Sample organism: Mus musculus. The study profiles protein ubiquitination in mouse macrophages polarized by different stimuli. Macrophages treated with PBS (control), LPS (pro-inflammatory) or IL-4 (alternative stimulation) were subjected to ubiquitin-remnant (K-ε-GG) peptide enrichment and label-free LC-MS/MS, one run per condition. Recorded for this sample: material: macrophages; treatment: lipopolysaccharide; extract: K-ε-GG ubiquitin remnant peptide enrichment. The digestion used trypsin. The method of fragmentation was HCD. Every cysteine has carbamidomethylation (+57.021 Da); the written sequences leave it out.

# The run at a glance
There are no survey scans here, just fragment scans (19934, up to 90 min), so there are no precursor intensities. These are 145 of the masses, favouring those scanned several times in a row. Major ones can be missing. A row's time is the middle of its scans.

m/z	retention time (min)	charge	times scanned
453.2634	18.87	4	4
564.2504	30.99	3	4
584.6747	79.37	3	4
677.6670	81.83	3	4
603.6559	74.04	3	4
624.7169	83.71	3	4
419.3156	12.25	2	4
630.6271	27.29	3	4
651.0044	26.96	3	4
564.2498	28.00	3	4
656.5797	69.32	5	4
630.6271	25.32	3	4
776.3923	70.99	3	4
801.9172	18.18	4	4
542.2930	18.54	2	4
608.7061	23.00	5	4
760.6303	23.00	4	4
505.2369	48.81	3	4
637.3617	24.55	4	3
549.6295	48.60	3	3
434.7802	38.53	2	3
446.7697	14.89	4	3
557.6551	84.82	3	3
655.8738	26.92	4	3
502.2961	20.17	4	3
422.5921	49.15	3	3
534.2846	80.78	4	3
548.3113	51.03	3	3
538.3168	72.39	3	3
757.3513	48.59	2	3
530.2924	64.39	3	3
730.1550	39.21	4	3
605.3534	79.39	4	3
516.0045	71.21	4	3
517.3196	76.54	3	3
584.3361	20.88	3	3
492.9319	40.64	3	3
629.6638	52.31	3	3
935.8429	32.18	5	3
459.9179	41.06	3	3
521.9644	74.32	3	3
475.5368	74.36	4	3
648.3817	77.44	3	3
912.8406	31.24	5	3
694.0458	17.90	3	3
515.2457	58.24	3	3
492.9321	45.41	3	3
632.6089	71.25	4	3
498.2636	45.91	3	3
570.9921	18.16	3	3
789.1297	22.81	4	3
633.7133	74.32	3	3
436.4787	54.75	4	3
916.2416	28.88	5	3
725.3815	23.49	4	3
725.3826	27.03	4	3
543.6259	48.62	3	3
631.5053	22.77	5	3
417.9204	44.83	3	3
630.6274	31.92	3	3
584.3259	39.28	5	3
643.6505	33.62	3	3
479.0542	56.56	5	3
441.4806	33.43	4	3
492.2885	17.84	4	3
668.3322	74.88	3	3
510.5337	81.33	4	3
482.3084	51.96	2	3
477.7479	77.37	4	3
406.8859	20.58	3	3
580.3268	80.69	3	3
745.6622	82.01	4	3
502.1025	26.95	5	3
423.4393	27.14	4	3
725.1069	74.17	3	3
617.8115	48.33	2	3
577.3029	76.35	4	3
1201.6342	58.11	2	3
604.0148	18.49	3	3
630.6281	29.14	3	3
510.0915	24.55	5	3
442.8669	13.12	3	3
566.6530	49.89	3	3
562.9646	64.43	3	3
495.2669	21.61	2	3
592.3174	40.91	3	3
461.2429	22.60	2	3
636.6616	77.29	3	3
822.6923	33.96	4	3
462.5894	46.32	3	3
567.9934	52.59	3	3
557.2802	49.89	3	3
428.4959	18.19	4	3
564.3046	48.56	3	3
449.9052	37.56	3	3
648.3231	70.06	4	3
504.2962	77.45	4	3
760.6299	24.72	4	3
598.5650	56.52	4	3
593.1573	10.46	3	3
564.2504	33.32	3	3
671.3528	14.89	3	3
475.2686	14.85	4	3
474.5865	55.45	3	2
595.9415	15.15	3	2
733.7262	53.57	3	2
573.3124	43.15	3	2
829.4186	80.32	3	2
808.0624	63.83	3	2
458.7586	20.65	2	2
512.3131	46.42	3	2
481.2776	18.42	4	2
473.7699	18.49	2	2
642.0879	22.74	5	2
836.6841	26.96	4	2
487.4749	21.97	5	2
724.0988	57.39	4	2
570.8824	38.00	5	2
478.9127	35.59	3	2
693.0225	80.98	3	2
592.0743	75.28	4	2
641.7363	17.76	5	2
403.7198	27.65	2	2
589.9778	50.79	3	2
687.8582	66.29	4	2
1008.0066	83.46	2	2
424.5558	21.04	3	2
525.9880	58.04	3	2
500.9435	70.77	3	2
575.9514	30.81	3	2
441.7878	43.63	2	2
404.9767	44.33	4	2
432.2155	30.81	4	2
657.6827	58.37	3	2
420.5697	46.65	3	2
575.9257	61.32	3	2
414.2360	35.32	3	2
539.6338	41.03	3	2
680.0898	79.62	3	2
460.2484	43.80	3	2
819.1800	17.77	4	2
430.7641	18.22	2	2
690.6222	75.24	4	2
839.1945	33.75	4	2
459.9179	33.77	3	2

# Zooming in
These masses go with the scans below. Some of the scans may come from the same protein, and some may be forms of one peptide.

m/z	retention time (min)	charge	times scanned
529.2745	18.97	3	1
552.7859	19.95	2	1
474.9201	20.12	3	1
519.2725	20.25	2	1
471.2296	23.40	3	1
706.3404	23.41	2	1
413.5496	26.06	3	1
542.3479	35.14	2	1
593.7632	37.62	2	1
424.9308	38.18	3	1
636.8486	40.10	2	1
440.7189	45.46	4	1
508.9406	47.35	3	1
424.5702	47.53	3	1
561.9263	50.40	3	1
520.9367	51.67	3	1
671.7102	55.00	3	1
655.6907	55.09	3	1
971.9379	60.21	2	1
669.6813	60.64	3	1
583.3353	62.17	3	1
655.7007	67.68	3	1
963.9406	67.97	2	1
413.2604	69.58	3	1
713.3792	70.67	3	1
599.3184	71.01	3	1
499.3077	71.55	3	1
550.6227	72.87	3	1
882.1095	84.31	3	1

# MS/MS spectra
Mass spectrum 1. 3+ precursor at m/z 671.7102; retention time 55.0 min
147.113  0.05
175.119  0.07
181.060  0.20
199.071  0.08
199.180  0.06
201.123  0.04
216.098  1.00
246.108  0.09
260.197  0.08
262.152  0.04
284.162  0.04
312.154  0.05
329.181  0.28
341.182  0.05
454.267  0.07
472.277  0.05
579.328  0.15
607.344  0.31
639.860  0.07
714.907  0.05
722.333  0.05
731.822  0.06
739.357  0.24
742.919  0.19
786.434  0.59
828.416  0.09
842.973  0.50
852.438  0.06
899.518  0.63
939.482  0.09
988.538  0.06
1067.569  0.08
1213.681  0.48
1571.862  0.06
Suggested sequence: SQLLSGTLPKDELK(gg)ELK, moderate; else SQLLSGTLPK(gg)DELKELK, very low
The site of the modification is ambiguous.
Source protein: Dedicator of cytokinesis protein 2 (Dock2, Q8C3J5)
Fragments explained for the first candidate:
216.098 b2
899.518 y15²⁺
786.434 y13²⁺
842.973 y14²⁺
1213.681 y9
607.344 y9²⁺
329.181 b3
742.919 y12²⁺
246.108 internal SGT
260.197 y2
199.071 b2-NH3
454.267 internal LPKD
1571.862 y13
988.538 y7
312.154 b3-NH3
341.182 internal PKD
147.113 y1
201.123 internal LS

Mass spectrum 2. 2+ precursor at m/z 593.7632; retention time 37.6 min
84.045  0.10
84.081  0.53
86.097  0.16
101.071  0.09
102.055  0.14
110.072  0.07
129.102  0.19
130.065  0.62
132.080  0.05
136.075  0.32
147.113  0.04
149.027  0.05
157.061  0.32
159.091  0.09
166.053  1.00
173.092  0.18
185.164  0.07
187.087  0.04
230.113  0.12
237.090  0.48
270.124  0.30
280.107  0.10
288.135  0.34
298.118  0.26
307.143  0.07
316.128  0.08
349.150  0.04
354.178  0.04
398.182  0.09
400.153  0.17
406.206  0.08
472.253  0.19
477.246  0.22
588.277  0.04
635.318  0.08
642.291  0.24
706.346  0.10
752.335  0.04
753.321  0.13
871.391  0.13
Suggested sequence: EWTQK(gg)YAM(ox), very high
Source protein: Ubiquitin-conjugating enzyme E2 D3 (Ube2d3, P61079) (or a close relative)
Peaks accounted for:
166.053 y1
237.090 y2
288.135 a2
136.075 imm. Y
298.118 b2-H2O
642.291 y4
477.246 internal K(gg)YA
472.253 internal TQK(gg)
173.092 y2-CH4SO
400.153 y3
102.055 a1
871.391 y6
753.321 y5-NH3
230.113 internal TQ
706.346 y5-CH4SO
84.045 imm. E-H2O
101.071 imm. Q
159.091 imm. W
406.206 internal K(gg)Y
316.128 b2
635.318 internal TQK(gg)Y

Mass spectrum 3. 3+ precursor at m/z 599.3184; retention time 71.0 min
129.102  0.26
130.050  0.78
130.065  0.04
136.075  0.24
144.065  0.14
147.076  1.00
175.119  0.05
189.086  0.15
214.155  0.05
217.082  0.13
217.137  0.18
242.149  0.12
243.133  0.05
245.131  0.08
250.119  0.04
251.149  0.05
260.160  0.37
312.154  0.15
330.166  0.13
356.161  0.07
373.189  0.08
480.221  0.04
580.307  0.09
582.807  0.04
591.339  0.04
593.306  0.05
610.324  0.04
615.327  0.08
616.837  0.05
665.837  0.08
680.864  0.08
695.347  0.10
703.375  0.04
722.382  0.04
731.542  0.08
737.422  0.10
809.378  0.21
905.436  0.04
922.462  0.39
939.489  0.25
Suggested sequence: DTILHDNLK(gg)QLMLQ, very high
Source protein: Guanine nucleotide-binding protein subunit alpha-13 (Gna13, P27601)
Peaks accounted for:
147.076 y1
130.050 y1-NH3
922.462 b8
260.160 y2
809.378 b7
217.137 internal LM-CO
189.086 a2
312.154 b3-H2O
217.082 b2
330.166 b3
242.149 y2-H2O
580.307 b5
245.131 internal LM
373.189 y3-H2O
615.327 internal K(gg)QLM
243.133 y2-NH3
251.149 internal LH
480.221 internal LHDN
703.375 b11²⁺
582.807 b9²⁺
905.436 b8-NH3

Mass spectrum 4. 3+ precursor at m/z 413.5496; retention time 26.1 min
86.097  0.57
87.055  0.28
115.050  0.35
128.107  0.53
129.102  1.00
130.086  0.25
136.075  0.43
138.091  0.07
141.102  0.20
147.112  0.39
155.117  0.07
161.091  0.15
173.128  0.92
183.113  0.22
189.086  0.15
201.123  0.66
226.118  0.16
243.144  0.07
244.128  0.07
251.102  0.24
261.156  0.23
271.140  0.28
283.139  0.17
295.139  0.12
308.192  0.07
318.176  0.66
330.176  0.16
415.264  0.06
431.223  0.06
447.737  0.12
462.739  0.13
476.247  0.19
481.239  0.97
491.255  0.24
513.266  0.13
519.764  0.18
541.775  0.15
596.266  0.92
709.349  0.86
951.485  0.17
Suggested sequence: VTSK(gg)IDYGNK, very high
Source protein: Dedicator of cytokinesis protein 2 (Dock2, Q8C3J5)
Peaks accounted for:
129.102 y1-H2O
481.239 y4
173.128 a2
596.266 y5
709.349 y6
201.123 b2
318.176 y3
86.097 imm. L/I
136.075 imm. Y
147.112 y1
87.055 imm. N
130.086 y1-NH3
261.156 y2
183.113 b2-H2O
476.247 y7²⁺
519.764 y8²⁺
951.485 y7
330.176 internal SK(gg)
161.091 internal TS-CO
189.086 internal TS
513.266 b4-NH3
244.128 y2-NH3
243.144 y2-H2O
431.223 internal TSK(gg)

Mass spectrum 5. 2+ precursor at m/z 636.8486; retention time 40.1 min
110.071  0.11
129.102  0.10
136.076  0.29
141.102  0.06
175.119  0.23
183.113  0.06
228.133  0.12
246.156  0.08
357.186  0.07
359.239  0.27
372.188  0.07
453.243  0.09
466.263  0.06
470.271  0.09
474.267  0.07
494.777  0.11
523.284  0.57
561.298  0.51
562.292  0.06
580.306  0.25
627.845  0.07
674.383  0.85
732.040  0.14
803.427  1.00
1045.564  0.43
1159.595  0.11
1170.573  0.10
Suggested sequence: INK(gg)ELSDLAR, very high
Source protein: Ubiquitin-conjugating enzyme E2 D3 (Ube2d3, P61079)
Peaks accounted for:
803.427 y7
674.383 y6
523.284 y8²⁺
561.298 y5
1045.564 y8
359.239 y3
580.306 y9²⁺
175.119 y1
228.133 b2
1159.595 y9
470.271 b3
453.243 b3-NH3
246.156 y2
357.186 internal NK(gg)
627.845 parent-H2O²⁺
474.267 y4
372.188 internal K(gg)E

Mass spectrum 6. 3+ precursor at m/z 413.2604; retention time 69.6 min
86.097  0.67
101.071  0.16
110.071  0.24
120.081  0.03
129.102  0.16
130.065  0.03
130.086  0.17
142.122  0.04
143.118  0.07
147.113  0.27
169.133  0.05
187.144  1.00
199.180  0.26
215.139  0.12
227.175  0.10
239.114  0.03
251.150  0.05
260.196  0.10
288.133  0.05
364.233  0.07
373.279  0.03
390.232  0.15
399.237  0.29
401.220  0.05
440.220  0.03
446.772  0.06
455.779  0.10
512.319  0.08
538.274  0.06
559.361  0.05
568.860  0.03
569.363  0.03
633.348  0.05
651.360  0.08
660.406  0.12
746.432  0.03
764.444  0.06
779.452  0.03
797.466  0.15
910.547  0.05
Suggested sequence: TLLLHTWLLK, very high
Source protein: Dedicator of cytokinesis protein 2 (Dock2, Q8C3J5)
Peaks accounted for:
187.144 y3²⁺
86.097 imm. L/I
399.237 y6²⁺
147.113 y1
199.180 internal LL-CO
110.071 imm. H
130.086 y1-NH3
129.102 y1-H2O
797.466 y6
390.232 y6-H2O²⁺
215.139 b2
660.406 y5
227.175 internal LL
260.196 y2
455.779 y7²⁺
512.319 y8²⁺
364.233 internal LLH
538.274 internal LHTW
446.772 y7-H2O²⁺
251.150 internal LH
559.361 y4
910.547 y7
401.220 internal TWL
288.133 internal TW
569.363 y9²⁺ M+1
373.279 y3
568.860 y9²⁺
239.114 internal HT
779.452 y6-H2O

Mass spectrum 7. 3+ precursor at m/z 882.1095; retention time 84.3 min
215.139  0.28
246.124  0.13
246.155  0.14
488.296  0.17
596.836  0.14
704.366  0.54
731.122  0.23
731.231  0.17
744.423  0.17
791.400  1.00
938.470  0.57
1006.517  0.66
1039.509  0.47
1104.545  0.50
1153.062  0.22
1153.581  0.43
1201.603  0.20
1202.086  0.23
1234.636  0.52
Suggested sequence: ELPPPPLELFDLDETFSSEK(gg)AR, high
Source protein: Intraflagellar transport protein 52 homolog (Ift52, Q62559)
Peaks accounted for:
791.400 y6
938.470 y7
704.366 y5
1104.545 y18²⁺
1039.509 y8
215.139 a2
1153.062 y19²⁺
1201.603 y20²⁺
744.423 b7
488.296 y3
246.155 y2

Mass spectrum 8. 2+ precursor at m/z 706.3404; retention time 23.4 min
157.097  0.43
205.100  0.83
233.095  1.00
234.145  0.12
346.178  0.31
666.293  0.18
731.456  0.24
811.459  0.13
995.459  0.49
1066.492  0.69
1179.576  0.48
Suggested sequence: TMLASK(gg)SSEESK, high
Source protein: Dedicator of cytokinesis protein 2 (Dock2, Q8C3J5)
Peaks accounted for:
233.095 b2
205.100 a2
1066.492 y9
995.459 y8
1179.576 y10
346.178 b3
666.293 y6
234.145 y2

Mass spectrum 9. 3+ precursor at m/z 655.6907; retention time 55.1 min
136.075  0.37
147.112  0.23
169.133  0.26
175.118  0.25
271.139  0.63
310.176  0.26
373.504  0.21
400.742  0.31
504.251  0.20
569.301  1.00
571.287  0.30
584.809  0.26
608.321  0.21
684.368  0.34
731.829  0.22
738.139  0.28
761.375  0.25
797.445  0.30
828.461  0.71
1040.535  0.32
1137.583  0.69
Suggested sequence: FK(gg)NKPVPDQIINFYK, moderate; else FKNK(gg)PVPDQIINFYK, very low
The site of the modification is ambiguous.
Source protein: Dedicator of cytokinesis protein 2 (Dock2, Q8C3J5)
Fragments explained for the first candidate:
569.301 y9²⁺
828.461 b6
1137.583 y9
136.075 imm. Y
684.368 y5
1040.535 b8
571.287 y4
797.445 y6
584.809 b9²⁺
310.176 y2
147.112 y1
504.251 b3

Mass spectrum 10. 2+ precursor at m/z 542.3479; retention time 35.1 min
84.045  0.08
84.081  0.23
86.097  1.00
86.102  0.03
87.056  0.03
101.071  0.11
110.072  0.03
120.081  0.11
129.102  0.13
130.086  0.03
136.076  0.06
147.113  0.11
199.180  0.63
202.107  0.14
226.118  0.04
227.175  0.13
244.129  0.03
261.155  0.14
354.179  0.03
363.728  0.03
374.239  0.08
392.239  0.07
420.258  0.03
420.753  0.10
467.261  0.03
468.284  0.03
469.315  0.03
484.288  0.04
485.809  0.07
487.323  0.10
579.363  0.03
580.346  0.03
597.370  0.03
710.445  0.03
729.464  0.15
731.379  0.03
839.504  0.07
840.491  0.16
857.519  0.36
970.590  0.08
Suggested sequence: IIQK(gg)ILNK, very high
Source protein: C-X-C motif chemokine 2 (Cxcl2, P10889)
Peaks accounted for:
86.097 imm. L/I
199.180 a2
857.519 y6
84.081 imm. K-NH3
840.491 y6-NH3
729.464 y5
261.155 y2
227.175 b2
129.102 y1-H2O
147.113 y1
101.071 imm. Q
420.753 y6-NH3²⁺
487.323 y4
374.239 y3
84.045 imm. Q-NH3
485.809 y7²⁺
484.288 internal IQK(gg)
244.129 y2-NH3
87.056 imm. N
580.346 b4-NH3
597.370 b4
469.315 y4-H2O
130.086 y1-NH3
579.363 b4-H2O

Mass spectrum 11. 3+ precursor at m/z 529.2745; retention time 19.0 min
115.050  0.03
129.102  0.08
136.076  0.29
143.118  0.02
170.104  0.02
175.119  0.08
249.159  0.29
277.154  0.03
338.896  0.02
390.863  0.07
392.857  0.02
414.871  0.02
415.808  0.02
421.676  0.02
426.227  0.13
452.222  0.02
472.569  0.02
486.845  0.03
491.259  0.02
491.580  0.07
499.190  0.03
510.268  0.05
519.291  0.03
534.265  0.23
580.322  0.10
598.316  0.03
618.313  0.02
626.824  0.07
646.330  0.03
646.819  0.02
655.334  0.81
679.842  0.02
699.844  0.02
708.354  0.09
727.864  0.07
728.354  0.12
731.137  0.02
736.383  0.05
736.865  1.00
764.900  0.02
Suggested sequence: IYK(gg)TDRDKYNR, very high
Source protein: Ubiquitin-conjugating enzyme E2 D3 (Ube2d3, P61079) (or a close relative)
Peaks accounted for:
736.865 y10²⁺
655.334 y9²⁺
249.159 a2
136.076 imm. Y
534.265 y8²⁺
426.227 y6²⁺
728.354 y10-NH3²⁺
580.322 y4
175.119 y1
491.580 y10³⁺
727.864 y10-H2O²⁺
519.291 b3
646.330 y9-H2O²⁺
277.154 b2
646.819 y9-NH3²⁺
452.222 y3

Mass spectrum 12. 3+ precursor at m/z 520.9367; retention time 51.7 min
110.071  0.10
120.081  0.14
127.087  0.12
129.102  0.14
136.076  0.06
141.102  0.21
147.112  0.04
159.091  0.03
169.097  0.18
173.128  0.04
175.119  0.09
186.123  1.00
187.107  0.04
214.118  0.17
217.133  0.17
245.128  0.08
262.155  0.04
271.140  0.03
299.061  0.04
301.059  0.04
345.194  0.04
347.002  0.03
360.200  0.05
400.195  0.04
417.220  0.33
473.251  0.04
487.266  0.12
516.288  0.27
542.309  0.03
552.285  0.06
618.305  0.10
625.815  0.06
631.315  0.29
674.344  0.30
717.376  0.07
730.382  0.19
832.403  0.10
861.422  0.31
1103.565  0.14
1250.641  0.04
Suggested sequence: NVPFK(gg)MVDVGGQR, very high
Source protein: Guanine nucleotide-binding protein subunit alpha-13 (Gna13, P27601)
Peaks accounted for:
186.123 a2
417.220 y4
861.422 y8
674.344 y11²⁺
631.315 y6
516.288 y5
730.382 y7
217.133 internal PF-CO
214.118 b2
1103.565 y9
120.081 imm. F
487.266 internal PFK(gg)
618.305 internal PFK(gg)M
832.403 internal PFK(gg)MVD
175.119 y1
245.128 internal PF
717.376 internal PFK(gg)MV
552.285 y9²⁺
625.815 y10²⁺
360.200 y3
473.251 internal K(gg)MV
400.195 y4-NH3

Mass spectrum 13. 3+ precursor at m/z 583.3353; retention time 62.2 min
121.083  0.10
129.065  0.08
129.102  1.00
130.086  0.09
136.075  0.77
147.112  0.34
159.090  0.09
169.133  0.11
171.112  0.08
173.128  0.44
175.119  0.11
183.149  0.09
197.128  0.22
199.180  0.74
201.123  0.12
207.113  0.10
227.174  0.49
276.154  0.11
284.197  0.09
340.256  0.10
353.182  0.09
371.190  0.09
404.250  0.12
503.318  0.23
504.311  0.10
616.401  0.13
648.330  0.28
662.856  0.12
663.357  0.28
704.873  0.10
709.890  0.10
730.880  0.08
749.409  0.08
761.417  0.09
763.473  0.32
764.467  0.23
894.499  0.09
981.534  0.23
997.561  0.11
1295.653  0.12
Suggested sequence: ILLLGAGESGK(gg)STFLK, high
Source protein: Guanine nucleotide-binding protein subunit alpha-13 (Gna13, P27601) (or a close relative)
Peaks accounted for:
129.102 y1-H2O
199.180 a2
227.174 b2
147.112 y1
648.330 y12²⁺
981.534 y8
662.856 b13-NH3²⁺
1295.653 y12
340.256 b3
704.873 y13²⁺
894.499 y7
130.086 y1-NH3
761.417 y14²⁺
284.197 internal LLG

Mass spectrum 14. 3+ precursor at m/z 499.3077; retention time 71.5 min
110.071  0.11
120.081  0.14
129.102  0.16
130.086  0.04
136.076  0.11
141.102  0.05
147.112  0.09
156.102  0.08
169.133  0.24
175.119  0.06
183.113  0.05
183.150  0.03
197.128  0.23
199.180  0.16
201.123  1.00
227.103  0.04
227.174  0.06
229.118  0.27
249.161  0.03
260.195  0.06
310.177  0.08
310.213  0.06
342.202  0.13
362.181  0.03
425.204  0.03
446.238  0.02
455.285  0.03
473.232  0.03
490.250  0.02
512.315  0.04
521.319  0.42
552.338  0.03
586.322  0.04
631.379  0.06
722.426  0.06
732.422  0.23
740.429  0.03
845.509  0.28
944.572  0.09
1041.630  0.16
Suggested sequence: DILLPVITK(gg)ELK, very high
Source protein: Dedicator of cytokinesis protein 2 (Dock2, Q8C3J5)
Peaks accounted for:
201.123 a2
521.319 y8²⁺
845.509 y6
229.118 b2
169.133 internal PV-CO
197.128 internal PV
732.422 y5
129.102 y1-H2O
199.180 internal IL-CO
1041.630 y8
342.202 b3
147.112 y1
944.572 y7
260.195 y2
227.174 internal IL
310.213 internal LPV
631.379 y4
586.322 internal ITK(gg)E
130.086 y1-NH3
512.315 y8-H2O²⁺
473.232 internal TK(gg)E
455.285 b4
552.338 b5

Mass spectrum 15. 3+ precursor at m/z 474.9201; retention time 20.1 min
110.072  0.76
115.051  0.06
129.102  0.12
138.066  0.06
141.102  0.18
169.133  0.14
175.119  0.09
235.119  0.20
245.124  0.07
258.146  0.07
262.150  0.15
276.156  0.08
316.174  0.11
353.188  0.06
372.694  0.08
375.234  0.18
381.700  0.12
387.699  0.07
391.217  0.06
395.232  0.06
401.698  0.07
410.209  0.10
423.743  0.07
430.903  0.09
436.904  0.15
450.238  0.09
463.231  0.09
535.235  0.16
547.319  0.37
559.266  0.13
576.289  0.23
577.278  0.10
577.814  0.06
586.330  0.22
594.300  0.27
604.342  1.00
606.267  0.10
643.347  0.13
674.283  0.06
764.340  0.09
Suggested sequence: HPVENK(gg)GATLSR, very high
Source protein: Dedicator of cytokinesis protein 2 (Dock2, Q8C3J5)
Peaks accounted for:
604.342 y6
110.072 imm. H
547.319 y5
586.330 y6-H2O
235.119 b2
375.234 y3
262.150 y2
643.347 y11²⁺
559.266 b5-H2O
316.174 b3-H2O
577.278 b5
410.209 b6²⁺
175.119 y1
463.231 b4
423.743 y7²⁺
245.124 y2-NH3
401.698 b6-NH3²⁺

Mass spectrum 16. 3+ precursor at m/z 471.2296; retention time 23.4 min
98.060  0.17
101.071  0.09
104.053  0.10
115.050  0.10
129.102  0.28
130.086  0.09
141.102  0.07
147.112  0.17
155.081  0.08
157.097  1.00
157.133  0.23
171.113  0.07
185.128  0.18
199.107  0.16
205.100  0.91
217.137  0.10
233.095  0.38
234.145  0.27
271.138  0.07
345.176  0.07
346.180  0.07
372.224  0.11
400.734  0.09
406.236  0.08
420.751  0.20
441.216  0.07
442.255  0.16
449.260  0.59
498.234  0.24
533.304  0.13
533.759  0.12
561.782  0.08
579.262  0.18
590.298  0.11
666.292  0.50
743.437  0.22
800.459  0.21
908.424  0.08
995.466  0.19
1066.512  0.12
Same neutral mass as scan 8, at another charge and at about the same time. The peaks in common include scan 8's b2, b3, y2, y6, y8 and y9.
Suggested sequence: TMLASK(gg)SSEESK, very high
Source protein: Dedicator of cytokinesis protein 2 (Dock2, Q8C3J5)
Peaks accounted for:
205.100 a2
666.292 y6
233.095 b2
129.102 y1-H2O
234.145 y2
498.234 y8²⁺
157.133 internal LA-CO
995.466 y8
579.262 y5
185.128 internal LA
147.112 y1
1066.512 y9
533.759 y9²⁺
590.298 y10²⁺
104.053 imm. M
130.086 y1-NH3
908.424 y7
346.180 b3
345.176 y3-H2O

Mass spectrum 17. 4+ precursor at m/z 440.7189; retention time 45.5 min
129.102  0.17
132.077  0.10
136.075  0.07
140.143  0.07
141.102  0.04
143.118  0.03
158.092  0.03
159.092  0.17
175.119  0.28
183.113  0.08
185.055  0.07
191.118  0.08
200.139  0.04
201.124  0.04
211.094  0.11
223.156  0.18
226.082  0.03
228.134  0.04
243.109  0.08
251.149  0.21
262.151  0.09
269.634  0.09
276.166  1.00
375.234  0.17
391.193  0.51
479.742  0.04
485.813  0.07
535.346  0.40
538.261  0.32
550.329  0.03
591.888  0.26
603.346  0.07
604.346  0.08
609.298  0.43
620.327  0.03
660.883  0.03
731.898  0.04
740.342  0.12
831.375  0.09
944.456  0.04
Suggested sequence: NQLHGDK(gg)LMAFDTR, very high
Source protein: Guanine nucleotide-binding protein subunit alpha-13 (Gna13, P27601)
Peaks accounted for:
276.166 y2
391.193 y3
609.298 y5
538.261 y4
175.119 y1
251.149 internal LH
223.156 internal LH-CO
740.342 y6
269.634 y4²⁺
243.109 b2
226.082 b2-NH3
158.092 y1-NH3

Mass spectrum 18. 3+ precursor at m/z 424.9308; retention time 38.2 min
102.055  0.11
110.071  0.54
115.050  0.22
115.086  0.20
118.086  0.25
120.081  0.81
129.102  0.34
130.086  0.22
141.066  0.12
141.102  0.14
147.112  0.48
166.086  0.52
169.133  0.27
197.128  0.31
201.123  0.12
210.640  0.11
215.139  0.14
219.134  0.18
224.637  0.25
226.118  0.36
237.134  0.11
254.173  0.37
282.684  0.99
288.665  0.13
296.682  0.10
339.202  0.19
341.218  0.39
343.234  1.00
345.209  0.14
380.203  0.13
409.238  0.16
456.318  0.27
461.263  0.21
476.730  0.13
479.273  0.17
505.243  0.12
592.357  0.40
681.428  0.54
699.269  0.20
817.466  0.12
Suggested sequence: HK(gg)VLPQIPVK, very high
Source protein: N-acetylglucosamine-6-phosphate deacetylase (Amdhd2, Q8JZV7)
Peaks accounted for:
343.234 y3
681.428 y6
110.071 imm. H
147.112 y1
592.357 b4
341.218 y6²⁺
226.118 internal PQ
129.102 y1-H2O
197.128 internal PV
456.318 y4
169.133 internal PV-CO
130.086 y1-NH3
461.263 b3-H2O
339.202 internal LPQ
479.273 b3
409.238 b6²⁺
345.209 b5²⁺
380.203 b2
817.466 b6
296.682 b4²⁺

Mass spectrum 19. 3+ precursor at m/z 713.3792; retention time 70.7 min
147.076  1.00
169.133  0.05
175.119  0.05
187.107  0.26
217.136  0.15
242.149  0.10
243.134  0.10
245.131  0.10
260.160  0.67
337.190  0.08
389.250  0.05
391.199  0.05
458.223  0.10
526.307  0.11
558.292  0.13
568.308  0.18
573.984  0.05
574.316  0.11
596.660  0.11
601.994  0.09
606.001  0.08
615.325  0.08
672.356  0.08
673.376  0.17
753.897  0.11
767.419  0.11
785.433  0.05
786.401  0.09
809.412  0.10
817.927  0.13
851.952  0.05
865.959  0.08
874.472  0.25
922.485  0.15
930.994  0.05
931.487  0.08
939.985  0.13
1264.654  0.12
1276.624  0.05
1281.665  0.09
Against scan 3, the neutral mass is about 342.18 Da heavier. Recurring here: scan 3's y1 and y2. Shifted by that mass, divided by the ion's charge: that scan's b3 to 672.356 (b6 here), b5 to 922.485 (b8 here), b8 to 1264.654 (b11 here), b9²⁺ to 753.897 (b12²⁺ here).
Suggested sequence: DVKDTILHDNLK(gg)QLMLQ, very high
Source protein: Guanine nucleotide-binding protein subunit alpha-13 (Gna13, P27601)
Peaks accounted for:
147.076 y1
260.160 y2
187.107 a2
874.472 y6
922.485 b8
217.136 internal LM-CO
939.985 b15²⁺
817.927 b13²⁺
1264.654 b11
767.419 b7-H2O
753.897 b12²⁺
809.412 b13-NH3²⁺
245.131 internal LM
458.223 b4
242.149 y2-H2O
243.134 y2-NH3
672.356 b6
615.325 internal K(gg)QLM
865.959 b14-NH3²⁺
391.199 y3
785.433 b7

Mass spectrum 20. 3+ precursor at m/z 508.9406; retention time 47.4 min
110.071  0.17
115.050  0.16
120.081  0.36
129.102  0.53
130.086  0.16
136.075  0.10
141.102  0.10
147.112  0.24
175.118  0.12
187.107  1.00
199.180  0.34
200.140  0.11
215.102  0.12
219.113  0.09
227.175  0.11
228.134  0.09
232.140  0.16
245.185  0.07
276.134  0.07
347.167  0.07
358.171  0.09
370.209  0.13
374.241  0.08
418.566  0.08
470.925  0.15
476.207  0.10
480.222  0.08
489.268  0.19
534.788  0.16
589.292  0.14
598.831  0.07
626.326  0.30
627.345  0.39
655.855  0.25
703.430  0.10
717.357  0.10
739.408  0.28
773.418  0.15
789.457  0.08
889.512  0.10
Suggested sequence: DVK(gg)DTILHDNLK, very high
Source protein: Guanine nucleotide-binding protein subunit alpha-13 (Gna13, P27601)
Peaks accounted for:
187.107 a2
129.102 y1-H2O
199.180 internal IL-CO
626.326 y5
739.408 y6
655.855 y10²⁺
147.112 y1
489.268 y4
110.071 imm. H
130.086 y1-NH3
534.788 y9²⁺
370.209 y6²⁺
215.102 b2
200.140 internal NL-CO
227.175 internal IL
228.134 internal NL
358.171 internal K(gg)D
374.241 y3
480.222 internal LHDN

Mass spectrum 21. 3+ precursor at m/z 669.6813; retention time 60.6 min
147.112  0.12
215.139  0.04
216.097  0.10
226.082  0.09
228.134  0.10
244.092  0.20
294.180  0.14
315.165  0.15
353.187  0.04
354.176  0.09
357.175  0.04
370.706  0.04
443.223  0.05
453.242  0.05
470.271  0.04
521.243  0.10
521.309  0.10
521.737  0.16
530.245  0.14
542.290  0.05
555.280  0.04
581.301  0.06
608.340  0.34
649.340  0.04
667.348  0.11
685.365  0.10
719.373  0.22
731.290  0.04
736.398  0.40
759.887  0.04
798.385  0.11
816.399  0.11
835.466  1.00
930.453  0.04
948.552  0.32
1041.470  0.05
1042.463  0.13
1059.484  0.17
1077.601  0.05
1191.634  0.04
Suggested sequence: QK(gg)VQSMNEIVQSNLFK, very high
Source protein: Dedicator of cytokinesis protein 2 (Dock2, Q8C3J5)
Peaks accounted for:
835.466 y7
736.398 y6
608.340 y5
948.552 y8
719.373 y6-NH3
244.092 internal NE
1059.484 b8
521.737 b8-NH3²⁺
315.165 internal VQS
294.180 y2
530.245 b8²⁺
1042.463 b8-NH3
147.112 y1
816.399 b6
798.385 b6-H2O
667.348 b5-H2O
228.134 internal VQ
685.365 b5
216.097 internal QS
521.243 b8-H2O²⁺
521.309 y4
354.176 b2-NH3
226.082 internal NE-H2O
581.301 b4-NH3
453.242 b3-NH3
1077.601 y9
443.223 internal QSNL
1041.470 b8-H2O
1191.634 y10
353.187 b2-H2O
470.271 b3
357.175 internal NEI
930.453 b7

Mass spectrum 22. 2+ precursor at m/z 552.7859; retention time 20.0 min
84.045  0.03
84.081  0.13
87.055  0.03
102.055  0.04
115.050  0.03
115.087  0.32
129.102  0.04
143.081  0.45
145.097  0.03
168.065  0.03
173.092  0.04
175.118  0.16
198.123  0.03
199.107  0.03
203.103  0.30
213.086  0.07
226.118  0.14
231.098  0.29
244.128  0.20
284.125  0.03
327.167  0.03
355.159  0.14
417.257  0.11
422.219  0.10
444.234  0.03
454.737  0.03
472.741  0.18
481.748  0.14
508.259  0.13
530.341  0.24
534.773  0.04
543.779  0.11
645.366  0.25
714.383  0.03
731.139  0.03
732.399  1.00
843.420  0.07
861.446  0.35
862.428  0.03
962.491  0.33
Suggested sequence: AATESDLK(gg)R, very high
Source protein: Dedicator of cytokinesis protein 2 (Dock2, Q8C3J5)
Peaks accounted for:
732.399 y5
143.081 b2
861.446 y6
962.491 y7
115.087 a2
203.103 internal TE-CO
231.098 internal TE
645.366 y4
530.341 y3
244.128 b3
472.741 y7-H2O²⁺
175.118 y1
355.159 b4-H2O
226.118 b3-H2O
481.748 y7²⁺
508.259 y8-H2O²⁺
543.779 parent-H2O²⁺
417.257 y2
422.219 y6-H2O²⁺
213.086 internal TE-H2O
173.092 internal AT
102.055 imm. E
714.383 y5-H2O
84.045 imm. E-H2O
145.097 internal AT-CO

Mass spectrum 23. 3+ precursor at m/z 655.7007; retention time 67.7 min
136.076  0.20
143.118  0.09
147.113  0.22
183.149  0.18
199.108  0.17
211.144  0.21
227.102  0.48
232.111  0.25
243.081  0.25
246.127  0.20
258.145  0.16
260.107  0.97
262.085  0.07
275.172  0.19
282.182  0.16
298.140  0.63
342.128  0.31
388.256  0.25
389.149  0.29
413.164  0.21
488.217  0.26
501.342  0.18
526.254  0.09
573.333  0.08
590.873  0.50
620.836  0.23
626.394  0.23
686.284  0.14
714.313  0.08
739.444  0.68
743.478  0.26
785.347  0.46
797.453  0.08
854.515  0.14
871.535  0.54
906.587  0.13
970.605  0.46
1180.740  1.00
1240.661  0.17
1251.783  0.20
Suggested sequence: VCLDPEAPLVQK(gg)IIQK, very high
Source protein: C-X-C motif chemokine 2 (Cxcl2, P10889)
Peaks accounted for:
1180.740 y9
260.107 b2
739.444 y12²⁺
298.140 internal PEA
871.535 y6
590.873 y9²⁺
227.102 internal PE
970.605 y7
785.347 b7
342.128 internal DPE
389.149 internal CLD
488.217 b4
743.478 y5
232.111 a2
388.256 y3
626.394 y10²⁺
147.113 y1
211.144 internal PL
413.164 internal DPEA
1251.783 y10
275.172 y2
183.149 internal PL-CO
501.342 y4
199.108 internal PE-CO
258.145 y2-NH3
282.182 internal APL
854.515 y6-NH3
714.313 b6

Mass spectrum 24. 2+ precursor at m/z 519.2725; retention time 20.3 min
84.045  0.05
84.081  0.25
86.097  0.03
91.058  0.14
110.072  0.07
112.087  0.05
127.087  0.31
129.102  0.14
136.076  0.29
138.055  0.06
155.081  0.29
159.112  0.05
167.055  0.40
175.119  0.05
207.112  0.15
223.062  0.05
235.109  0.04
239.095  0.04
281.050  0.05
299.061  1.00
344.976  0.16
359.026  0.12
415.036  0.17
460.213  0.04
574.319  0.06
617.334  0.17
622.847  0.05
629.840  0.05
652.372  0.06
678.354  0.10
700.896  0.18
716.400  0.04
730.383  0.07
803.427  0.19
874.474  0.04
Suggested sequence: YASVEK(gg)AR, high
Source protein: Growth arrest-specific protein 7 (Gas7, Q60780)
Peaks accounted for:
136.076 imm. Y
803.427 y6
617.334 y4
207.112 a2
112.087 imm. R-NH3
175.119 y1
84.045 imm. E-H2O
874.474 y7
235.109 b2
716.400 y5

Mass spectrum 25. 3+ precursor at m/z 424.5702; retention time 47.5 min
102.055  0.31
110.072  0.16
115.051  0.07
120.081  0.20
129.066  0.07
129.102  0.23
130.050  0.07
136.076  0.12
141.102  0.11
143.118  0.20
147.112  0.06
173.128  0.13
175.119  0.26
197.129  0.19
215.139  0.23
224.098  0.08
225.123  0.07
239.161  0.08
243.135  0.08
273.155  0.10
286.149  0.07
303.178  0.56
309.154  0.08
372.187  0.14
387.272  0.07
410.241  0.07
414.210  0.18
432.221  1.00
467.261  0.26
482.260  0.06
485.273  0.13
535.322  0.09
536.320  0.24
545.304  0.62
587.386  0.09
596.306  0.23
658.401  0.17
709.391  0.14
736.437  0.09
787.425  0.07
Suggested sequence: ELK(gg)ELLEQR, very high
Source protein: Dedicator of cytokinesis protein 2 (Dock2, Q8C3J5)
Peaks accounted for:
432.221 y3
545.304 y4
303.178 y2
102.055 a1
467.261 b3-H2O
175.119 y1
596.306 b4-H2O
215.139 a2
414.210 y3-H2O
709.391 b5-H2O
372.187 internal K(gg)E
485.273 b3
273.155 y4²⁺
243.135 b2
225.123 b2-H2O
286.149 y2-NH3
787.425 y6

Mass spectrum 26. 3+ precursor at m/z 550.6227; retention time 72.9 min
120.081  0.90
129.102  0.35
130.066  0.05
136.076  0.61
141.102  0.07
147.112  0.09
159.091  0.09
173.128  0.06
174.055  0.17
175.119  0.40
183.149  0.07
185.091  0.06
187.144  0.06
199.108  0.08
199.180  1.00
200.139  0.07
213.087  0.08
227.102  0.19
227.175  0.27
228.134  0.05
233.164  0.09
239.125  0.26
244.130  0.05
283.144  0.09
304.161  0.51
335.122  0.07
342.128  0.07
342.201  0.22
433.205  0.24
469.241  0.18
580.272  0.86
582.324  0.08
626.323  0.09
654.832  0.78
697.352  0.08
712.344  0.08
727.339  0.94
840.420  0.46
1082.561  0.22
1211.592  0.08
Suggested sequence: ILDPEK(gg)LFFEER, very high
Source protein: N-acetylglucosamine-6-phosphate deacetylase (Amdhd2, Q8JZV7)
Peaks accounted for:
199.180 a2
727.339 y5
120.081 imm. F
580.272 y4
654.832 y9²⁺
304.161 y2
840.420 y6
175.119 y1
227.175 b2
433.205 y3
342.201 b3
1082.561 y7
227.102 internal PE
469.241 internal PEK(gg)
213.087 internal DP
582.324 internal PEK(gg)L
199.108 internal PE-CO
712.344 y10²⁺
1211.592 y8
342.128 internal DPE
185.091 internal DP-CO

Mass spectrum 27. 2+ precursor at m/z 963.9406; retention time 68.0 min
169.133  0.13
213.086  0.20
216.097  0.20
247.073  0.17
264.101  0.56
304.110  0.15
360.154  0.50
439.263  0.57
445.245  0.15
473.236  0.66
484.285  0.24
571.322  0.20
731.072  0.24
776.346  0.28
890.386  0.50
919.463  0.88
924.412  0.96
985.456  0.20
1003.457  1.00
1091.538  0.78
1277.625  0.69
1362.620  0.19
Suggested sequence: SSEESK(gg)QIPDFLSTNM, high
Source protein: Dedicator of cytokinesis protein 2 (Dock2, Q8C3J5)
Peaks accounted for:
1003.457 b8
924.412 y8
473.236 internal IPDF
264.101 y2
360.154 internal PDF
890.386 b7
484.285 internal K(gg)QI
571.322 internal SK(gg)QI
985.456 b8-H2O
1362.620 b11
247.073 y2-NH3
304.110 b3

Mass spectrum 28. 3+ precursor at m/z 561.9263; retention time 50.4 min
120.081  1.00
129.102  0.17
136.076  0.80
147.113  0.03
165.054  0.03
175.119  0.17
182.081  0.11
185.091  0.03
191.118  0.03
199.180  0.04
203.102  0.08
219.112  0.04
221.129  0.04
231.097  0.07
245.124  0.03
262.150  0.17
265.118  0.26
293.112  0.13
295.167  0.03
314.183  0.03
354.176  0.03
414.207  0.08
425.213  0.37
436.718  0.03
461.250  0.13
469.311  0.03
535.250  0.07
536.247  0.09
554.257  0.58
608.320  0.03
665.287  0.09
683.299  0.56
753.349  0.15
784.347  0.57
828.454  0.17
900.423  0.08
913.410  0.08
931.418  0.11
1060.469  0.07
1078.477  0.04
Suggested sequence: YEK(gg)AFFTEEYSR, very high
Source protein: Dedicator of cytokinesis protein 2 (Dock2, Q8C3J5)
Peaks accounted for:
120.081 imm. F
136.076 imm. Y
554.257 y4
784.347 y6
683.299 y5
425.213 y3
265.118 a2
262.150 y2
175.119 y1
753.349 b5
293.112 b2
461.250 internal K(gg)AF
931.418 y7
665.287 y5-H2O
536.247 y4-H2O
913.410 y7-H2O
900.423 b6
203.102 internal TE-CO
231.097 internal TE
535.250 b3
1060.469 y8-H2O
1078.477 y8
219.112 internal AF
608.320 internal K(gg)AFF
191.118 internal AF-CO
245.124 y2-NH3
314.183 internal K(gg)A

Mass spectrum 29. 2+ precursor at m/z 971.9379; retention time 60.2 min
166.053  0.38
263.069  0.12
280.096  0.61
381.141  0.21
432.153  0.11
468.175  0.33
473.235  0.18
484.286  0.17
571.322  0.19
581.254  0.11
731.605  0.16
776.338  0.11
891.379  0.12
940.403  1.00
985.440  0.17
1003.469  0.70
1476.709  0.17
Against scan 27, this peptide measures about 15.99 Da heavier. Shared peaks include scan 27's b8. Shifted by that mass: that scan's y2 to 280.096, y8 to 940.403.
Suggested sequence: SSEESK(gg)QIPDFLSTNM(ox), high
Source protein: Dedicator of cytokinesis protein 2 (Dock2, Q8C3J5)
Peaks accounted for:
940.403 y8
1003.469 b8
280.096 y2
166.053 y1
468.175 y4
381.141 y3
571.322 internal SK(gg)QI
473.235 internal IPDF
484.286 internal K(gg)QI
263.069 y2-NH3
581.254 y5

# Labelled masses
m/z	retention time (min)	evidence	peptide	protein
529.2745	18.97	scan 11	IYK(gg)TDRDKYNR	Ube2d3 (or a close relative)
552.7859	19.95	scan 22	AATESDLK(gg)R	Dock2
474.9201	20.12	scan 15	HPVENK(gg)GATLSR	Dock2
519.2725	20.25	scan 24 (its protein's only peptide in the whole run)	YASVEK(gg)AR	Gas7 (rests on one peptide)
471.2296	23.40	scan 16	TMLASK(gg)SSEESK	Dock2
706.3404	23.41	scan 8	TMLASK(gg)SSEESK	Dock2
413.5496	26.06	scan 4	VTSK(gg)IDYGNK	Dock2
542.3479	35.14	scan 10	IIQK(gg)ILNK	Cxcl2
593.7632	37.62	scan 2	EWTQK(gg)YAM(ox)	Ube2d3 (or a close relative)
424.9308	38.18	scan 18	HK(gg)VLPQIPVK	Amdhd2
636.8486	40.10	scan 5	INK(gg)ELSDLAR	Ube2d3
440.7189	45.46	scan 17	NQLHGDK(gg)LMAFDTR	Gna13
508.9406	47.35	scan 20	DVK(gg)DTILHDNLK	Gna13
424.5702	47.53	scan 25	ELK(gg)ELLEQR	Dock2
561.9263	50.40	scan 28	YEK(gg)AFFTEEYSR	Dock2
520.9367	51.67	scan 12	NVPFK(gg)MVDVGGQR	Gna13
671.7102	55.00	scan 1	SQLLSGTLPKDELK(gg)ELK (site uncertain)	Dock2
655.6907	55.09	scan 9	FK(gg)NKPVPDQIINFYK (site uncertain)	Dock2
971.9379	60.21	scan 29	SSEESK(gg)QIPDFLSTNM(ox)	Dock2
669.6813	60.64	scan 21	QK(gg)VQSMNEIVQSNLFK	Dock2
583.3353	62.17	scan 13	ILLLGAGESGK(gg)STFLK	Gna13 (or a close relative)
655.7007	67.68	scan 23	VCLDPEAPLVQK(gg)IIQK	Cxcl2
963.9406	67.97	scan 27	SSEESK(gg)QIPDFLSTNM	Dock2
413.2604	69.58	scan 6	TLLLHTWLLK	Dock2
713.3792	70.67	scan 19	DVKDTILHDNLK(gg)QLMLQ	Gna13
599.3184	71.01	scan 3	DTILHDNLK(gg)QLMLQ	Gna13
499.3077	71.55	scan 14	DILLPVITK(gg)ELK	Dock2
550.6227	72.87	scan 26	ILDPEK(gg)LFFEER	Amdhd2
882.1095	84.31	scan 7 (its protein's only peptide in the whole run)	ELPPPPLELFDLDETFSSEK(gg)AR	Ift52 (rests on one peptide)

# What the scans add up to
- Scans 1, 4, 6, 8, 9, 14, 15, 16, 21, 22, 25, 27, 28 and 29: 12 peptides of Dedicator of cytokinesis protein 2 (Dock2, Q8C3J5). These scans cover residues 129-145, 148-157, 573-584, 834-849, 855-872, 1242-1251, 1420-1434, 1545-1556, 1712-1720 and 1807-1828 of its 1828 residues.
- Scans 2, 5 and 11: 3 peptides of Ubiquitin-conjugating enzyme E2 D3 (Ube2d3, P61079). These scans cover residues 6-15, 126-136 and 140-147 of its 147 residues. 2 of the peptides could also come from a close relative.
- Scans 3, 12, 13, 17, 19 and 20: 6 peptides of Guanine nucleotide-binding protein subunit alpha-13 (Gna13, P27601). These scans cover residues 51-66, 115-128, 215-227 and 361-377 of its 377 residues. 1 of the peptides could also come from a close relative.
- Scans 10 and 23: 2 peptides of C-X-C motif chemokine 2 (Cxcl2, P10889). These scans cover residues 77-96 of its 100 residues.
- Scans 18 and 26: 2 peptides of N-acetylglucosamine-6-phosphate deacetylase (Amdhd2, Q8JZV7). These scans cover residues 38-49 and 119-128 of its 409 residues.